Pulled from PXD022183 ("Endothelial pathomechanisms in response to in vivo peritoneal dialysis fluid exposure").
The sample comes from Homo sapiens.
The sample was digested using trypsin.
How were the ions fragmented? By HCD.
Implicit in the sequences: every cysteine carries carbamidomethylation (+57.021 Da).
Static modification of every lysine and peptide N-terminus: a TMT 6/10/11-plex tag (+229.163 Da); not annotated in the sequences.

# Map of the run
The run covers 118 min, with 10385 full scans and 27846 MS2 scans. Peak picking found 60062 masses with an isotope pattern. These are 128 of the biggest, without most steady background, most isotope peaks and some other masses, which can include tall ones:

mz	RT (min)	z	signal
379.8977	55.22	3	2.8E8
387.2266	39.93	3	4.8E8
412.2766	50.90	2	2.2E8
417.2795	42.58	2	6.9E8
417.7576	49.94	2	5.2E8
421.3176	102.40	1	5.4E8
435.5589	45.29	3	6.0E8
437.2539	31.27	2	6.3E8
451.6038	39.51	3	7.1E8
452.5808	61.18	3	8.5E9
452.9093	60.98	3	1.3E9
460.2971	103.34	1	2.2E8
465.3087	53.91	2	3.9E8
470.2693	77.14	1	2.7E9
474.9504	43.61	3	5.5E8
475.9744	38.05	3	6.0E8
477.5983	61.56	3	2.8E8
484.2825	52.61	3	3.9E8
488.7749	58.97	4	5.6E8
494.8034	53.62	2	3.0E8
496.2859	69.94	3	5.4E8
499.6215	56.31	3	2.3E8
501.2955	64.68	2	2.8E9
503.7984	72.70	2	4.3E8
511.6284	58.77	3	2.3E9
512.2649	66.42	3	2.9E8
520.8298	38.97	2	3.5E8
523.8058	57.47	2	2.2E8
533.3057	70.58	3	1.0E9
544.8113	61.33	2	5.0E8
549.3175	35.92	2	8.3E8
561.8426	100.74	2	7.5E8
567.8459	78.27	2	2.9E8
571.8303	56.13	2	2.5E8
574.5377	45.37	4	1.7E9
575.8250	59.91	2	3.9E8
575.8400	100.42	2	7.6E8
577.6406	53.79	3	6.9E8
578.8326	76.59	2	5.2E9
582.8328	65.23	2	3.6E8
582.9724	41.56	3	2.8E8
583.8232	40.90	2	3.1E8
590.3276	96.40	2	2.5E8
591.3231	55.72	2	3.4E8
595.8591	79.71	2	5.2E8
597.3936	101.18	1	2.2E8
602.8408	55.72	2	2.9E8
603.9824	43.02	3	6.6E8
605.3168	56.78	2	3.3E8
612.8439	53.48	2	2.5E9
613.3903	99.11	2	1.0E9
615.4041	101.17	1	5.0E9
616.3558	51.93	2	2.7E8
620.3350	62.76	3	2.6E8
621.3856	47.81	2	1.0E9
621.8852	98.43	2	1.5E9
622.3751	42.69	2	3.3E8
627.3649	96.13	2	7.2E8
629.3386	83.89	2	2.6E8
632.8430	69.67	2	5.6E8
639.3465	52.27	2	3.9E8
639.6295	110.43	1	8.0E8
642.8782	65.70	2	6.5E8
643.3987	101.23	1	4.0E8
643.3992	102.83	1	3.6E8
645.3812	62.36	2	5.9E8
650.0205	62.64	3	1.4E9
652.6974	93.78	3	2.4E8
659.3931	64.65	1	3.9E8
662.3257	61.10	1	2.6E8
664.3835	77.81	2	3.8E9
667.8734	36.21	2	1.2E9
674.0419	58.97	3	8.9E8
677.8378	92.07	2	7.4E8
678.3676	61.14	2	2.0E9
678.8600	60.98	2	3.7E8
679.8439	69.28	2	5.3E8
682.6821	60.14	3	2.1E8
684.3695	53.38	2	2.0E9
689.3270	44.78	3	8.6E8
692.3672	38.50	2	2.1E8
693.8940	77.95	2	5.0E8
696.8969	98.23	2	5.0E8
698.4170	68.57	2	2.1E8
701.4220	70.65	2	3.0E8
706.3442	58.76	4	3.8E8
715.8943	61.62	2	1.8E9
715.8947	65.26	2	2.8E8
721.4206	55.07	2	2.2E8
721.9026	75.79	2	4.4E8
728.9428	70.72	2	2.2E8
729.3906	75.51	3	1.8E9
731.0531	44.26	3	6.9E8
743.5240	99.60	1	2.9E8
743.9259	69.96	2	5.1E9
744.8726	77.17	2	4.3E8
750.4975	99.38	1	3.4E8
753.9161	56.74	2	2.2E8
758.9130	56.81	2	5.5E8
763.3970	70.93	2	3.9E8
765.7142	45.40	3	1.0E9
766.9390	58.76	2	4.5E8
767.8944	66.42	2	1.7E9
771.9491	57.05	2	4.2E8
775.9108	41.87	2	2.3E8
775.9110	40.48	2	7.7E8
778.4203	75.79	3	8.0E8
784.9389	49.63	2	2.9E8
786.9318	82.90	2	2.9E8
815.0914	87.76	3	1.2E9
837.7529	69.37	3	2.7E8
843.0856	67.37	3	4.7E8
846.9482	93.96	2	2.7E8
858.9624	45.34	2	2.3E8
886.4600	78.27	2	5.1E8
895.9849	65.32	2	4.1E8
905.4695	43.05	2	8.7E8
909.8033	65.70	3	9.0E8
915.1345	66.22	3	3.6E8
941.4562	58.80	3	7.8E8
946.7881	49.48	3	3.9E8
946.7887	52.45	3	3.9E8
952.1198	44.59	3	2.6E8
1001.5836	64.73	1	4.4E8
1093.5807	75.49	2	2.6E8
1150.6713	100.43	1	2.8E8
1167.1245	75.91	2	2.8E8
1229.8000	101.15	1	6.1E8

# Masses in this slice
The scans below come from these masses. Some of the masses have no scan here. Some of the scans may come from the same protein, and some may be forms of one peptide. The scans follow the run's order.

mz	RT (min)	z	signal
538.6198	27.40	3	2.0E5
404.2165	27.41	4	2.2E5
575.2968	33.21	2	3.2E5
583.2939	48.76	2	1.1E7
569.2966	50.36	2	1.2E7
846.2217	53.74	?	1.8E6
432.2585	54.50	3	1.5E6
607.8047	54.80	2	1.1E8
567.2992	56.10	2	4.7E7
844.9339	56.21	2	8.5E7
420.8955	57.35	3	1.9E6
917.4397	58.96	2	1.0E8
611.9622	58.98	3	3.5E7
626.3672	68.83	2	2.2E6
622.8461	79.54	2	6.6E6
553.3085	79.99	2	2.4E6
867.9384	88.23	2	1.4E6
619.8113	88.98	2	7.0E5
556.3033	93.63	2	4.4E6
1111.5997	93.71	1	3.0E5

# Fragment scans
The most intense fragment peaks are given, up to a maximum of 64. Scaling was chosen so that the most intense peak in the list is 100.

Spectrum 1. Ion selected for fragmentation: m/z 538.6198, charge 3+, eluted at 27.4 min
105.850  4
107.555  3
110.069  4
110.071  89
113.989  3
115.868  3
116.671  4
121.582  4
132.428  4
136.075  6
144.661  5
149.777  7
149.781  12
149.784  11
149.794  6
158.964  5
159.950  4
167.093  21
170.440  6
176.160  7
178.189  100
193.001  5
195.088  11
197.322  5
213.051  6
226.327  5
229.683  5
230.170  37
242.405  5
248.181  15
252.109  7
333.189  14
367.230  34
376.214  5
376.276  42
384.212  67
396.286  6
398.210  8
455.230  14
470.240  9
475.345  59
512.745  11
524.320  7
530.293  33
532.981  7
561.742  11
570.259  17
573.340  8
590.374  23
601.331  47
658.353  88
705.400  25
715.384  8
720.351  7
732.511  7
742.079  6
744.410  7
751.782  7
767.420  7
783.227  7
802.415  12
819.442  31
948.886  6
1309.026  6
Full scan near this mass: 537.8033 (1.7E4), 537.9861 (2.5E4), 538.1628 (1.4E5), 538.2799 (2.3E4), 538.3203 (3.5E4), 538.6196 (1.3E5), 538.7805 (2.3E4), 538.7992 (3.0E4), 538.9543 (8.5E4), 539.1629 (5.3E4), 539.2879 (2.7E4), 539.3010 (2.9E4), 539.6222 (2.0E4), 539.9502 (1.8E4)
Top hit: HYAGHNDDVK 99%
Fragment matches:
- y1, 376.276
- y2, 475.345
- y3, 590.374
- y4, 705.400
- y5, 819.442
- b1, 367.230
- b2, 530.293
- b3, 601.331
- b4, 658.353
- b5++, 398.210
- b6++, 455.230
- b7++, 512.745
- b8++, 570.259
- y5-NH3, 802.415
- y6-NH3++, 470.240
- b8-NH3++, 561.742
- a3, 573.340
- internal-GH-CO, 167.093
- internal-GH, 195.088
- internal-HN, 252.109
- H immonium, 110.071
- Y immonium, 136.075
- cleaved tag, 230.170

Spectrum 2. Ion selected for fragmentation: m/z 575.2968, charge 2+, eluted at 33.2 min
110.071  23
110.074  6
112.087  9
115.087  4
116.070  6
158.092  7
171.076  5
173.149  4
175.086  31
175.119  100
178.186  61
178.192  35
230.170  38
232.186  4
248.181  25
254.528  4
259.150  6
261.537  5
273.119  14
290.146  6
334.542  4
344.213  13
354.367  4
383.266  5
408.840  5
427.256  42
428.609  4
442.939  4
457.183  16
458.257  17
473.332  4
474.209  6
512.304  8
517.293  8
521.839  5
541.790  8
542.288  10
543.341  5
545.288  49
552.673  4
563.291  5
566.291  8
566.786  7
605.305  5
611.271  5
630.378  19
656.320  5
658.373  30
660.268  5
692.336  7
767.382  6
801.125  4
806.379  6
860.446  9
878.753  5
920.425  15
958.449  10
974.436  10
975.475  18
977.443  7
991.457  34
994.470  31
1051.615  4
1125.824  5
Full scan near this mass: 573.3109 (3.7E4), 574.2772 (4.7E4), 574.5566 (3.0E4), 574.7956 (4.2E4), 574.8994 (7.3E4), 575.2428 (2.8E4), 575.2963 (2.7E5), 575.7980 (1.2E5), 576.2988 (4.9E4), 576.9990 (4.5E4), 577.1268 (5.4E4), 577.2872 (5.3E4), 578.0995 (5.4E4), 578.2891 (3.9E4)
Top hit: NNSLW(ox)DR 90%
Fragment matches:
- y1, 175.119
- y2, 290.146
- y4, 605.305
- y5, 692.336
- y6, 806.379
- b1, 344.213
- b2, 458.257
- b3, 545.288
- b4, 658.373
- b5, 860.446
- b6, 975.475
- y1-NH3, 158.092
- y2-NH3, 273.119
- y3-H2O, 474.209
- b6-NH3, 958.449
- a3, 517.293
- a4, 630.378
- precursor-H2O++, 566.291
- precursor-NH3++, 566.786
- R-NH3 immonium, 112.087
- cleaved tag, 230.170

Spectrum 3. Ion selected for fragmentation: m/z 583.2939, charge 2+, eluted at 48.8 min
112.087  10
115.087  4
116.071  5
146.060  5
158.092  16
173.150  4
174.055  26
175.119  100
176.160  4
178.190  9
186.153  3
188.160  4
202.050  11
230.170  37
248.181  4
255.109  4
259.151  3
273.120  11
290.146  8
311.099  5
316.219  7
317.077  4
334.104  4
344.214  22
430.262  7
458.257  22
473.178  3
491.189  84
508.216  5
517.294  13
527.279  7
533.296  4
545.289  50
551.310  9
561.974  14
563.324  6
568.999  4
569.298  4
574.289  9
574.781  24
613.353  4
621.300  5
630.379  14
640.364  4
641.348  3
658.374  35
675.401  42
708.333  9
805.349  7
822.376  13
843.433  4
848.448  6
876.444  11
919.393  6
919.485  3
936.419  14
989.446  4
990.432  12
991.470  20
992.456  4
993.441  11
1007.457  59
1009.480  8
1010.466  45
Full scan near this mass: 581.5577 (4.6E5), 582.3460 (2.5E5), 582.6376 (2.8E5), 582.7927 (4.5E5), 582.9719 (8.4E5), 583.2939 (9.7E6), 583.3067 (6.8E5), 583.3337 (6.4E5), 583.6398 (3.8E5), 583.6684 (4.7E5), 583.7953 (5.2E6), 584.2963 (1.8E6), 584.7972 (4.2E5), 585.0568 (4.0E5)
Against scan 2, this peptide measures about 15.99 Da heavier. Shared peaks include scan 2's b1, b2, b3, b4, y1 and y2. Moved by the same mass: that scan's b5 to 876.444, b6 to 991.470, y4 to 621.300, y5 to 708.333, y6 to 822.376.
Top hit: NNSLW(diox)DR 90%
Fragment matches:
- y1, 175.119
- y2, 290.146
- y3, 508.216
- y4, 621.300
- y5, 708.333
- y6, 822.376
- b1, 344.214
- b2, 458.257
- b3, 545.289
- b4, 658.374
- b5, 876.444
- b6, 991.470
- y1-NH3, 158.092
- y2-NH3, 273.120
- y3-NH3, 491.189
- y6-NH3, 805.349
- b3-H2O, 527.279
- b4-H2O, 640.364
- b4-NH3, 641.348
- a1, 316.219
- a2, 430.262
- a3, 517.294
- a4, 630.379
- a5, 848.448
- precursor-H2O++, 574.289
- precursor-NH3++, 574.781
- internal-W(diox)D, 334.104
- R-NH3 immonium, 112.087
- cleaved tag, 230.170

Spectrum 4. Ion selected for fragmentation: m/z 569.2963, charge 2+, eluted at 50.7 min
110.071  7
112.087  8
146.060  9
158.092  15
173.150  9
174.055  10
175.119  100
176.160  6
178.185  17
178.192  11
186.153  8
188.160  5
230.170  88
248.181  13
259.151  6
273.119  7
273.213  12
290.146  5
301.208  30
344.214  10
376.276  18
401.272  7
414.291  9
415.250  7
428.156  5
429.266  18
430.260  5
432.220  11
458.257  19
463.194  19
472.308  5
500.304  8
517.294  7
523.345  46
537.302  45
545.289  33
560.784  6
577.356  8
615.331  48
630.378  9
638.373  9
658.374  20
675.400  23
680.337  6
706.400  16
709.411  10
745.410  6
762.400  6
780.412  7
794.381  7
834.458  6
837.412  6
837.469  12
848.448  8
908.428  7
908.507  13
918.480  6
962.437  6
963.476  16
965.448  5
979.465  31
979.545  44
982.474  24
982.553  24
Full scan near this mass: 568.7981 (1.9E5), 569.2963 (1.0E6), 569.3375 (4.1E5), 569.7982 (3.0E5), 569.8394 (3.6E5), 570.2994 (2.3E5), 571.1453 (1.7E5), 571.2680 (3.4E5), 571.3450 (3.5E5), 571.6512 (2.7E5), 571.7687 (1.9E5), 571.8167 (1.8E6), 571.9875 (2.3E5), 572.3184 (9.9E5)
Relative to scan 2, this peptide measures about 12.00 Da lighter. The peaks in common include scan 2's b1, b2, b3, b4, y1 and y2. Moved by the same mass: scan 2's b5 to 848.448, b6 to 963.476, y5 to 680.337, y6 to 794.381.
Top hit: NNSLW(kyn)DR 90%
Fragment matches:
- y1, 175.119
- y2, 290.146
- y5, 680.337
- y6, 794.381
- b1, 344.214
- b2, 458.257
- b3, 545.289
- b4, 658.374
- b5, 848.448
- b6, 963.476
- y1-NH3, 158.092
- y2-NH3, 273.119
- y3-NH3, 463.194
- a2, 430.260
- a3, 517.294
- a4, 630.378
- precursor-NH3++, 560.784
- R-NH3 immonium, 112.087
- cleaved tag, 230.170

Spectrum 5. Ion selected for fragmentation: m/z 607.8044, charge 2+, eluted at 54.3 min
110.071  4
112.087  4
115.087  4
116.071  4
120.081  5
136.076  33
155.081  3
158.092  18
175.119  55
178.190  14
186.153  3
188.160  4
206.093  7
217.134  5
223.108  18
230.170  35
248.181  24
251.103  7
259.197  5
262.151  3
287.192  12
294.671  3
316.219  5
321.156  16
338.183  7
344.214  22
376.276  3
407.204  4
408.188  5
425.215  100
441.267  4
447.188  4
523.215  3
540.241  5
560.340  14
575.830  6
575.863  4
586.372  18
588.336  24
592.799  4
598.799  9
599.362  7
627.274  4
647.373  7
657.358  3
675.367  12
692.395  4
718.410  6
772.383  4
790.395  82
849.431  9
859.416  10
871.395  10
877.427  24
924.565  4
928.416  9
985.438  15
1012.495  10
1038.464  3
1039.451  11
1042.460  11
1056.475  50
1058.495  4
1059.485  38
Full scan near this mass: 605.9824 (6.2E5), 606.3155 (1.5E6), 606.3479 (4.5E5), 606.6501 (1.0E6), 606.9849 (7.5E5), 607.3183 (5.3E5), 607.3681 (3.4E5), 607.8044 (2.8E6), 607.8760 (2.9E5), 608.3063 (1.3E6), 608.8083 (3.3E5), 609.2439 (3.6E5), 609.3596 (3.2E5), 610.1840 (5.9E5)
Top hit: GGPFSDSYR 99%
Fragment matches:
- y1, 175.119
- y2, 338.183
- y3, 425.215
- y4, 540.241
- y5, 627.274
- y7, 871.395
- y8, 928.416
- b1, 287.192
- b2, 344.214
- b3, 441.267
- b4, 588.336
- b5, 675.367
- b6, 790.395
- b7, 877.427
- y1-NH3, 158.092
- y2-NH3, 321.156
- y3-H2O, 407.204
- y3-NH3, 408.188
- y4-NH3, 523.215
- b5-H2O, 657.358
- b6-H2O, 772.383
- b7-H2O, 859.416
- a1, 259.197
- a2, 316.219
- a4, 560.340
- a5, 647.373
- a7, 849.431
- precursor-H2O++, 598.799
- internal-GP, 155.081
- internal-SY-CO, 223.108
- internal-SY, 251.103
- internal-PFSD, 447.188
- R-NH3 immonium, 112.087
- F immonium, 120.081
- Y immonium, 136.076
- cleaved tag, 230.170

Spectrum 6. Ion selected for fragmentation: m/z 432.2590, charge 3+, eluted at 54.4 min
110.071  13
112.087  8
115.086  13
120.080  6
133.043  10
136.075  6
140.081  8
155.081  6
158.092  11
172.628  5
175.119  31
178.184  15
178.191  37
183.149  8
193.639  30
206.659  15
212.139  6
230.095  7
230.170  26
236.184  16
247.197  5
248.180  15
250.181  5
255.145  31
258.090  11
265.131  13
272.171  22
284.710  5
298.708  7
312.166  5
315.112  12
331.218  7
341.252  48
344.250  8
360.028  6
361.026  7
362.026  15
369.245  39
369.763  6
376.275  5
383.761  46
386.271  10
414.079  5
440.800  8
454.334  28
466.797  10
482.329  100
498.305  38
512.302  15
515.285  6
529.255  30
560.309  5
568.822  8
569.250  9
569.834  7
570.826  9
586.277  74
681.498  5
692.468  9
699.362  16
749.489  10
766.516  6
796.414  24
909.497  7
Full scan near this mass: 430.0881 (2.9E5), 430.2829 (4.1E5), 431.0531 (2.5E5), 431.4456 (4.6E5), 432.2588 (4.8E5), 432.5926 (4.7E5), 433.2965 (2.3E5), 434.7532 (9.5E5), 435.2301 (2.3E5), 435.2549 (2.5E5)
Top hit: RLPLGPCPR 99%
Fragment matches:
- y1, 175.119
- y2, 272.171
- y4, 529.255
- y4++, 265.131
- y5, 586.277
- y6, 699.362
- y7, 796.414
- y8, 909.497
- b1, 386.271
- b1++, 193.639
- b2++, 250.181
- b3++, 298.708
- b5, 766.516
- b5++, 383.761
- b7++, 512.302
- y1-NH3, 158.092
- y2-NH3, 255.145
- y5-NH3, 569.250
- b2-NH3, 482.329
- b4-NH3, 692.468
- b5-NH3, 749.489
- internal-GP, 155.081
- internal-PC-CO, 230.095
- internal-PC, 258.090
- internal-GPC, 315.112
- R-NH3 immonium, 112.087
- C(cam) immonium, 133.043
- cleaved tag, 230.170

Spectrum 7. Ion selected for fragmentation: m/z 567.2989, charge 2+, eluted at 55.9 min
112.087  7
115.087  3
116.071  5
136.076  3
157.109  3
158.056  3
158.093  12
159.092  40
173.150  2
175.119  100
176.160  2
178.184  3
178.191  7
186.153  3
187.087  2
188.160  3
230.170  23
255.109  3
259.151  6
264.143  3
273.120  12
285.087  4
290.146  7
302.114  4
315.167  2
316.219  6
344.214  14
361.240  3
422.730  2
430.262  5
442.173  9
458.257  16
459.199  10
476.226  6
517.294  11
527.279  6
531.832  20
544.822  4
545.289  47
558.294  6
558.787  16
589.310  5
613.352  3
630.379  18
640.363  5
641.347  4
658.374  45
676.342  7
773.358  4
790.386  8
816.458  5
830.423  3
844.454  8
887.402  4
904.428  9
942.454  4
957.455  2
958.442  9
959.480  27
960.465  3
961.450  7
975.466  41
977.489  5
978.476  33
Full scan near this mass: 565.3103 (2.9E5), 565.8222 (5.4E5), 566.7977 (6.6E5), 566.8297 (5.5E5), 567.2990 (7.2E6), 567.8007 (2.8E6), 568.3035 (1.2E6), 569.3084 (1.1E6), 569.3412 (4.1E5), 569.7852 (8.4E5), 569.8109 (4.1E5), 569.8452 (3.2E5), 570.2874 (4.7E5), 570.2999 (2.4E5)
Against scan 4, this peptide measures about 3.99 Da lighter. Shared peaks include that scan's b1, b2, b3, b4, y1 and y2. Moved by the same mass: scan 4's b5 to 844.454, b6 to 959.480, y5 to 676.342, y6 to 790.386.
Top hit: NNSLWDR 99%
Fragment matches:
- y1, 175.119
- y2, 290.146
- y3, 476.226
- y4, 589.310
- y5, 676.342
- y6, 790.386
- b1, 344.214
- b2, 458.257
- b3, 545.289
- b4, 658.374
- b5, 844.454
- b6, 959.480
- y1-H2O, 157.109
- y1-NH3, 158.093
- y2-NH3, 273.120
- y3-NH3, 459.199
- y6-NH3, 773.358
- b3-H2O, 527.279
- b4-H2O, 640.363
- b4-NH3, 641.347
- b6-NH3, 942.454
- a1, 316.219
- a2, 430.262
- a3, 517.294
- a4, 630.379
- a5, 816.458
- precursor-H2O++, 558.294
- precursor-NH3++, 558.787
- internal-WD, 302.114
- internal-NSL, 315.167
- R-NH3 immonium, 112.087
- W immonium, 159.092
- cleaved tag, 230.170

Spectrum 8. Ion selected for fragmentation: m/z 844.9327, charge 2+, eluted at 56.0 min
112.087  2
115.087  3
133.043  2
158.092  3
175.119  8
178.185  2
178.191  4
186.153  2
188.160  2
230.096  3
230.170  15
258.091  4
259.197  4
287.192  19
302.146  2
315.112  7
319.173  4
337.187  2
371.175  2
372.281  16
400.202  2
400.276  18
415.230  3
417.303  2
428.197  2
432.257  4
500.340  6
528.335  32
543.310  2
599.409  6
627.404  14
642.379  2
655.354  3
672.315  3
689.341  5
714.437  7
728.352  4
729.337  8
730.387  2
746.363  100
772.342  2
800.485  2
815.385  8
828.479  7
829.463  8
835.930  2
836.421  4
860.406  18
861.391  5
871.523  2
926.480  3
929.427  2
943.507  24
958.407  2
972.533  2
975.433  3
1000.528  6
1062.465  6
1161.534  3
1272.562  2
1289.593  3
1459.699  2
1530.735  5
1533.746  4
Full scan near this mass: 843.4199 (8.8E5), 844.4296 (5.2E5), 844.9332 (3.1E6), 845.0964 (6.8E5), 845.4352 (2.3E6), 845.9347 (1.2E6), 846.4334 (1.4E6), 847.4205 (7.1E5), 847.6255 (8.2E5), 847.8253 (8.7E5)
Top hit: GIQVSNN(deam)GPCLGSR 99%
Fragment matches:
- y1, 175.119
- y3, 319.173
- y4, 432.257
- y6, 689.341
- y7, 746.363
- y8, 861.391
- y9, 975.433
- y10, 1062.465
- y11, 1161.534
- y12, 1289.593
- b1, 287.192
- b2, 400.276
- b3, 528.335
- b4, 627.404
- b5, 714.437
- b6, 828.479
- b7, 943.507
- b8, 1000.528
- y1-NH3, 158.092
- y3-NH3, 302.146
- y4-NH3, 415.230
- y6-NH3, 672.315
- y7-H2O, 728.352
- y7-NH3, 729.337
- y9-NH3, 958.407
- y12-NH3, 1272.562
- b7-NH3, 926.480
- a1, 259.197
- a2, 372.281
- a3, 500.340
- a4, 599.409
- a6, 800.485
- a8, 972.533
- precursor-H2O++, 835.930
- precursor-NH3++, 836.421
- internal-PC-CO, 230.096
- internal-PC, 258.091
- internal-GPC, 315.112
- internal-PCL, 371.175
- internal-GPCL, 428.197
- R-NH3 immonium, 112.087
- C(cam) immonium, 133.043
- cleaved tag, 230.170

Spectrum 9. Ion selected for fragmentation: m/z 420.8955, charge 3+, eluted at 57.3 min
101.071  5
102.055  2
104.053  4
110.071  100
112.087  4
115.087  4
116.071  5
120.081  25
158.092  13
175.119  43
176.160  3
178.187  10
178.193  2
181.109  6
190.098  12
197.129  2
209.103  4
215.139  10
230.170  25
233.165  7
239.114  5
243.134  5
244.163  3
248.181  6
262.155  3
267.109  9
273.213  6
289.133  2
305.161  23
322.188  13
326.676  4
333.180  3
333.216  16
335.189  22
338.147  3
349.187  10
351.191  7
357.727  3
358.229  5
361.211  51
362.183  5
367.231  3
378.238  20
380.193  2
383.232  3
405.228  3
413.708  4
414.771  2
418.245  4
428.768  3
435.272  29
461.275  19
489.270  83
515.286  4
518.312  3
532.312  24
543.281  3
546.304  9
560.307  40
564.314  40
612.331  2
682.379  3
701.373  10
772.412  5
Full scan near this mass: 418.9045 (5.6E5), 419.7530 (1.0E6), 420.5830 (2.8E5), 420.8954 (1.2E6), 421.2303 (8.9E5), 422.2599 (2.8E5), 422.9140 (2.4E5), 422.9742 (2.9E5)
Top hit: MQAHELFR 99%
Fragment matches:
- y1, 175.119
- y2, 322.188
- y3, 435.272
- y4, 564.314
- y5, 701.373
- y5++, 351.191
- y6, 772.412
- b1, 361.211
- b2, 489.270
- b3, 560.307
- b4++, 349.187
- b5++, 413.708
- y1-NH3, 158.092
- y2-NH3, 305.161
- y3-NH3, 418.245
- y4-H2O, 546.304
- b3-NH3, 543.281
- a1, 333.216
- a2, 461.275
- a3, 532.312
- internal-AH-CO, 181.109
- internal-AH, 209.103
- internal-EL-CO, 215.139
- internal-HE-CO, 239.114
- internal-EL, 243.134
- internal-HE, 267.109
- internal-AHE, 338.147
- internal-HEL-H2O, 362.183
- internal-HEL, 380.193
- Q immonium, 101.071
- E immonium, 102.055
- M immonium, 104.053
- H immonium, 110.071
- R-NH3 immonium, 112.087
- F immonium, 120.081
- cleaved tag, 230.170

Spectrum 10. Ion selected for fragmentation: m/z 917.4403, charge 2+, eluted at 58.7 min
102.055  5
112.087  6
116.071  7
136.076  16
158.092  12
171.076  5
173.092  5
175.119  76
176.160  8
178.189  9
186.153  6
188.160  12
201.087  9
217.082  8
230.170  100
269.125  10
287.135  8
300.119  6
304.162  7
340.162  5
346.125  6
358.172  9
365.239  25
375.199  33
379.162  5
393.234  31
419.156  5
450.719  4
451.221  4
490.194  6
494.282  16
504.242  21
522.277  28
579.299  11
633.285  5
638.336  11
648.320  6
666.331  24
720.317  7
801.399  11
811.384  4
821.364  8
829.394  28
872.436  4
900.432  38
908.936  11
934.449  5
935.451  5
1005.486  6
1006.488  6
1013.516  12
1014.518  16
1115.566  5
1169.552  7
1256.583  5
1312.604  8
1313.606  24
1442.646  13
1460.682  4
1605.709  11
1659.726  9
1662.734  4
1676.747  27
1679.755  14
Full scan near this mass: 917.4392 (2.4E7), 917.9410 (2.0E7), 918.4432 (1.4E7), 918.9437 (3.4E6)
Top hit: YEGSYALTSEEAER 99%
Fragment matches:
- y1, 175.119
- y2, 304.162
- y3, 375.199
- y4, 504.242
- y5, 633.285
- y6, 720.317
- y7, 821.364
- y8, 934.449
- y9, 1005.486
- y12, 1312.604
- b1, 393.234
- b2, 522.277
- b3, 579.299
- b4, 666.331
- b5, 829.394
- b6, 900.432
- b7, 1013.516
- y1-NH3, 158.092
- y2-NH3, 287.135
- y3-NH3, 358.172
- b4-H2O, 648.320
- b5-H2O, 811.384
- a1, 365.239
- a2, 494.282
- a4, 638.336
- a5, 801.399
- a6, 872.436
- internal-EA-CO, 173.092
- internal-EA, 201.087
- internal-SE, 217.082
- internal-SEE, 346.125
- internal-GSYA, 379.162
- E immonium, 102.055
- R-NH3 immonium, 112.087
- Y immonium, 136.076
- cleaved tag, 230.170
- y8 isotope, 935.451
- y9 isotope, 1006.488

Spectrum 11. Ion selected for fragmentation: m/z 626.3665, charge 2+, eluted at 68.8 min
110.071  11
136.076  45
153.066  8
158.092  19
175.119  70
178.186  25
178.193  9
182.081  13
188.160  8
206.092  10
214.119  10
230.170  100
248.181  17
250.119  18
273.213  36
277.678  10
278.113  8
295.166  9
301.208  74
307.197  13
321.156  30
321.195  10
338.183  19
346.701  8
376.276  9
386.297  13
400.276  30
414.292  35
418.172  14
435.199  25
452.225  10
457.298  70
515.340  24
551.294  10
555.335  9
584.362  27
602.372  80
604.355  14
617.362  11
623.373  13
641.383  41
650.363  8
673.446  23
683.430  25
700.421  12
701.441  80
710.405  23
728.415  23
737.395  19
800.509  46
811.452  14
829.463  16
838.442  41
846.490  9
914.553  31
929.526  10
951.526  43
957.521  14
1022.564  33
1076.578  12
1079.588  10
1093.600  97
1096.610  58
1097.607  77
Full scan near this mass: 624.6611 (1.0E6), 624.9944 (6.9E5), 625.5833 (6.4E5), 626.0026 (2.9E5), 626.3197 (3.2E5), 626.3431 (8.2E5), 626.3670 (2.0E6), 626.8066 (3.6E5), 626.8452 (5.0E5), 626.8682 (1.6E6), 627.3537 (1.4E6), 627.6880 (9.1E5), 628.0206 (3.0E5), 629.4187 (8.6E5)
Top hit: ALTSVVNYR 99%
Fragment matches:
- y1, 175.119
- y2, 338.183
- y3, 452.225
- y4, 551.294
- y5, 650.363
- y6, 737.395
- y7, 838.442
- y8, 951.526
- b1, 301.208
- b2, 414.292
- b3, 515.340
- b4, 602.372
- b5, 701.441
- b6, 800.509
- b7, 914.553
- y1-NH3, 158.092
- y2-NH3, 321.156
- y3-NH3, 435.199
- b4-H2O, 584.362
- b5-H2O, 683.430
- a1, 273.213
- a2, 386.297
- a5, 673.446
- precursor-H2O++, 617.362
- internal-VN, 214.119
- internal-NY-CO, 250.119
- internal-NY, 278.113
- Y immonium, 136.076
- cleaved tag, 230.170

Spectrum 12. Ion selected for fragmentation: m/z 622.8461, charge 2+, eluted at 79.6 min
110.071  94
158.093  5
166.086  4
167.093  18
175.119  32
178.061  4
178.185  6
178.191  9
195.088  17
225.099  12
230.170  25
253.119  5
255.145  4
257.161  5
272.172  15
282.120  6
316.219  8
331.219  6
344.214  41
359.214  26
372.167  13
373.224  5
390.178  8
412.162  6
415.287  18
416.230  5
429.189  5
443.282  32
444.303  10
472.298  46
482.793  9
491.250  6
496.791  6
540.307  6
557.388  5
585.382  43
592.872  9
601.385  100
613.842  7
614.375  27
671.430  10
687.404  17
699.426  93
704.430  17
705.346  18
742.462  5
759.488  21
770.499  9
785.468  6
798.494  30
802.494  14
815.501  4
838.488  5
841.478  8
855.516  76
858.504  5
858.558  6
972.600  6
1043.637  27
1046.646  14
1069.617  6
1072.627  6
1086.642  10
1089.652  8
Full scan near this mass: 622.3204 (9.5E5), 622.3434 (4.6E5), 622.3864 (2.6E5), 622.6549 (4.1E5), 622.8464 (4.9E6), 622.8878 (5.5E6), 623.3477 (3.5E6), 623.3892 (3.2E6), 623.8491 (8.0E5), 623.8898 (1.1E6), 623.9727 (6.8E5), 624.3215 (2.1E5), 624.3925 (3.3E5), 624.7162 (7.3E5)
Top hit: EIINVGHSF 99%
Fragment matches:
- y1, 166.086
- y2, 253.119
- y3, 390.178
- b1, 359.214
- b2, 472.298
- b3, 585.382
- b4, 699.426
- b5, 798.494
- b6, 855.516
- b7++, 496.791
- b8++, 540.307
- y3-H2O, 372.167
- y4-H2O, 429.189
- b6-NH3, 838.488
- a1, 331.219
- a2, 444.303
- a3, 557.388
- a4, 671.430
- a5, 770.499
- precursor-H2O++, 613.842
- internal-GH-CO, 167.093
- internal-GH, 195.088
- internal-HS, 225.099
- internal-GHS, 282.120
- H immonium, 110.071
- cleaved tag, 230.170

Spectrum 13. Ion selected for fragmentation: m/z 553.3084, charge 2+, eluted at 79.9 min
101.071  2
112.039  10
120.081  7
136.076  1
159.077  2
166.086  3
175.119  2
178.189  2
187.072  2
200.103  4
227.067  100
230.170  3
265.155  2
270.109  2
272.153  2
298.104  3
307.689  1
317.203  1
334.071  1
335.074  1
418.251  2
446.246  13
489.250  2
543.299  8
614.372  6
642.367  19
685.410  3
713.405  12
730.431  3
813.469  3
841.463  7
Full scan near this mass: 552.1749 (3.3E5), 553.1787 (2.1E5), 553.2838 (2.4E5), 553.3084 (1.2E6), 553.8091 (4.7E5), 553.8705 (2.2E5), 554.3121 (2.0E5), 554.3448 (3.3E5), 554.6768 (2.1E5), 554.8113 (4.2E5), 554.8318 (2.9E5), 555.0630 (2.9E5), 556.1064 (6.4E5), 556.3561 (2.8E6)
Top hit: SEPVAQVF 99%
Fragment matches:
- y1, 166.086
- y2, 265.155
- b1, 317.203
- b2, 446.246
- b3, 543.299
- b4, 642.367
- b5, 713.405
- b6, 841.463
- a2, 418.251
- a4, 614.372
- a5, 685.410
- a6, 813.469
- Q immonium, 101.071
- F immonium, 120.081
- cleaved tag, 230.170

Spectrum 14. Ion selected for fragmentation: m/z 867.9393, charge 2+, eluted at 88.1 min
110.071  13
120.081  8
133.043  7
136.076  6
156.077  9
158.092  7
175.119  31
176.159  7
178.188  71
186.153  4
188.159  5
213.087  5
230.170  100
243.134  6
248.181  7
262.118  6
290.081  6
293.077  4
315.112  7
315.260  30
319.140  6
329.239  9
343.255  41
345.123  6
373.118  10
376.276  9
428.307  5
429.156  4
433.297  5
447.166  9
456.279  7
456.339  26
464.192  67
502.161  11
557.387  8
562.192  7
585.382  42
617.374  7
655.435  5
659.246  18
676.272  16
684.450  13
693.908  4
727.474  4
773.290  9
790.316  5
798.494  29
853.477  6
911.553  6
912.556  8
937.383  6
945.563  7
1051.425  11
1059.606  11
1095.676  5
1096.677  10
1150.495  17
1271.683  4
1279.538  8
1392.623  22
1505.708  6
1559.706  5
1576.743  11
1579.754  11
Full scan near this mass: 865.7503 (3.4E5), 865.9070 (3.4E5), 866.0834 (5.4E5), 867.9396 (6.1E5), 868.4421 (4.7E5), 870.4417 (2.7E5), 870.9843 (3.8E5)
Top hit: ILEVNFNPDCER 99%
Fragment matches:
- y1, 175.119
- y3, 464.192
- y5, 676.272
- y6, 790.316
- y7, 937.383
- y8, 1051.425
- y9, 1150.495
- y10, 1279.538
- y11, 1392.623
- b1, 343.255
- b2, 456.339
- b3, 585.382
- b4, 684.450
- b5, 798.494
- b6, 945.563
- b7, 1059.606
- b9, 1271.683
- y1-NH3, 158.092
- y3-NH3, 447.166
- y4-NH3, 562.192
- y5-NH3, 659.246
- y6-NH3, 773.290
- a1, 315.260
- a3, 557.387
- internal-PD, 213.087
- internal-LE, 243.134
- internal-NF, 262.118
- internal-CE, 290.081
- internal-PDC, 373.118
- internal-PDCE, 502.161
- F immonium, 120.081
- C(cam) immonium, 133.043
- cleaved tag, 230.170

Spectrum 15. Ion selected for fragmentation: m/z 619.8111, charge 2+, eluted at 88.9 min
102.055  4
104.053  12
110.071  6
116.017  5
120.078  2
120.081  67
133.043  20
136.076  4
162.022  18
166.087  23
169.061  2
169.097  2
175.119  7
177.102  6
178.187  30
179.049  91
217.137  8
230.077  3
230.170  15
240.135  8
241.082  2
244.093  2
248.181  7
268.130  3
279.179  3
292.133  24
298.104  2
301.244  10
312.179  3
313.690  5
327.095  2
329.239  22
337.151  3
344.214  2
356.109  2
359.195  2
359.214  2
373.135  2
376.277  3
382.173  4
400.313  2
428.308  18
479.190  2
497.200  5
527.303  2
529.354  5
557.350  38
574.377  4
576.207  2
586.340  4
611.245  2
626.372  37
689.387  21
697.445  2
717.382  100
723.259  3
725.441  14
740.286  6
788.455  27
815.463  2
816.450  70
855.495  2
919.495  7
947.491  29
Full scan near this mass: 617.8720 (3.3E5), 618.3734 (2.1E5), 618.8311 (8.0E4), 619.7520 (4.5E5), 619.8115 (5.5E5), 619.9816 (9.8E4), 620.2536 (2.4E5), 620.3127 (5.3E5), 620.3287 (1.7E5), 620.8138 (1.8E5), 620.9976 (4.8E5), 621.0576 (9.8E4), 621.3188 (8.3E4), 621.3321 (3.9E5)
Top hit: VVECVMLC 99%
Fragment matches:
- y1, 179.049
- y2, 292.133
- b1, 329.239
- b2, 428.308
- b3, 557.350
- b4, 717.382
- b5, 816.450
- b6, 947.491
- a1, 301.244
- a2, 400.313
- a3, 529.354
- a4, 689.387
- a5, 788.455
- a6, 919.495
- E immonium, 102.055
- M immonium, 104.053
- C(cam) immonium, 133.043
- cleaved tag, 230.170

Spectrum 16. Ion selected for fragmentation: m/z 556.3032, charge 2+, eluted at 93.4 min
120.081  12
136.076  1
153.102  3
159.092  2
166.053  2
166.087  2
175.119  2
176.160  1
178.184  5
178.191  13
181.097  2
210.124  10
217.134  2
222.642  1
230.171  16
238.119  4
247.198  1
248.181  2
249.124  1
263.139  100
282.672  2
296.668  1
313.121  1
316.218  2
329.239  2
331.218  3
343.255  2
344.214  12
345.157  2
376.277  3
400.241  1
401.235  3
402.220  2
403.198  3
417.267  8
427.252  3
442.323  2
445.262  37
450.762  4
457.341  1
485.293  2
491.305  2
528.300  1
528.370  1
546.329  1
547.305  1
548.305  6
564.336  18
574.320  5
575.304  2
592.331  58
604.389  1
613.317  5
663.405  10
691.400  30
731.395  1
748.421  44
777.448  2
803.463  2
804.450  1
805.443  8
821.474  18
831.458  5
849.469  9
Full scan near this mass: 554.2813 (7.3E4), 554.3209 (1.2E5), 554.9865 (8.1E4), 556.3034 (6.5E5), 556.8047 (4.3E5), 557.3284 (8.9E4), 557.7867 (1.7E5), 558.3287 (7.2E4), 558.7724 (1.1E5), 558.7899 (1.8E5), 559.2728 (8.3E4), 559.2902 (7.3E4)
Top hit: NTFVGTPF 99%
Fragment matches:
- y1, 166.087
- y2, 263.139
- b1, 344.214
- b2, 445.262
- b3, 592.331
- b4, 691.400
- b5, 748.421
- b6, 849.469
- y4-H2O, 403.198
- b2-H2O, 427.252
- b3-H2O, 574.320
- b3-NH3, 575.304
- b5-NH3, 731.395
- b6-H2O, 831.458
- a1, 316.218
- a2, 417.267
- a3, 564.336
- a4, 663.405
- a6, 821.474
- internal-TF, 249.124
- F immonium, 120.081
- cleaved tag, 230.171

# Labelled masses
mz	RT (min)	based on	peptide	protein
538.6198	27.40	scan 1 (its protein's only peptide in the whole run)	HYAGHNDDVK	EML1 (rests on one peptide)
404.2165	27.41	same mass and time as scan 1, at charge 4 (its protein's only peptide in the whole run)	HYAGHNDDVK	EML1 (rests on one peptide)
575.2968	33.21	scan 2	NNSLW(ox)DR	ACSL1
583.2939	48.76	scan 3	NNSLW(diox)DR	ACSL1
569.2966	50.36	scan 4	NNSLW(kyn)DR	ACSL1
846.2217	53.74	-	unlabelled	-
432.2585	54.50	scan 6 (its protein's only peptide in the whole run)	RLPLGPCPR	WDR81 (rests on one peptide)
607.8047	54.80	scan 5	GGPFSDSYR	CA1
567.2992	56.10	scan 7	NNSLWDR	ACSL1
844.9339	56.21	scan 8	GIQVSNN(deam)GPCLGSR	ACSL1
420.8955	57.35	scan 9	MQAHELFR	ACSL1
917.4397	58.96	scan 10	YEGSYALTSEEAER	CAVIN2
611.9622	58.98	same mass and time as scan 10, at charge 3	YEGSYALTSEEAER	CAVIN2
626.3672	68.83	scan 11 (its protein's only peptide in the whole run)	ALTSVVNYR	CUL2 (rests on one peptide)
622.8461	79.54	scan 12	EIINVGHSF	CA1
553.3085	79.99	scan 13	SEPVAQVF	ACSL1
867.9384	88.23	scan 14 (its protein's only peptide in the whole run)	ILEVNFNPDCER	TTLL12 (rests on one peptide)
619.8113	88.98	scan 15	VVECVMLC	ACSL1
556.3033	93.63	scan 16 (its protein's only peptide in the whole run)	NTFVGTPF	STK24 (or a close relative) (rests on one peptide)
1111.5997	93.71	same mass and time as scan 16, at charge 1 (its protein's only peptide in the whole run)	NTFVGTPF	STK24 (or a close relative) (rests on one peptide)

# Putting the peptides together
- Scans 2, 3, 4, 7, 8, 9, 13 and 15: 5 peptides of Long-chain-fatty-acid--CoA ligase 1 (ACSL1, P33121). These scans cover residues 1-8, 99-112, 329-336, 408-414 and 580-587 of its 698 residues.
- Scans 5 and 12: 2 peptides of Carbonic anhydrase 1 (CA1, P00915). These scans cover residues 59-67 and 82-90 of its 261 residues.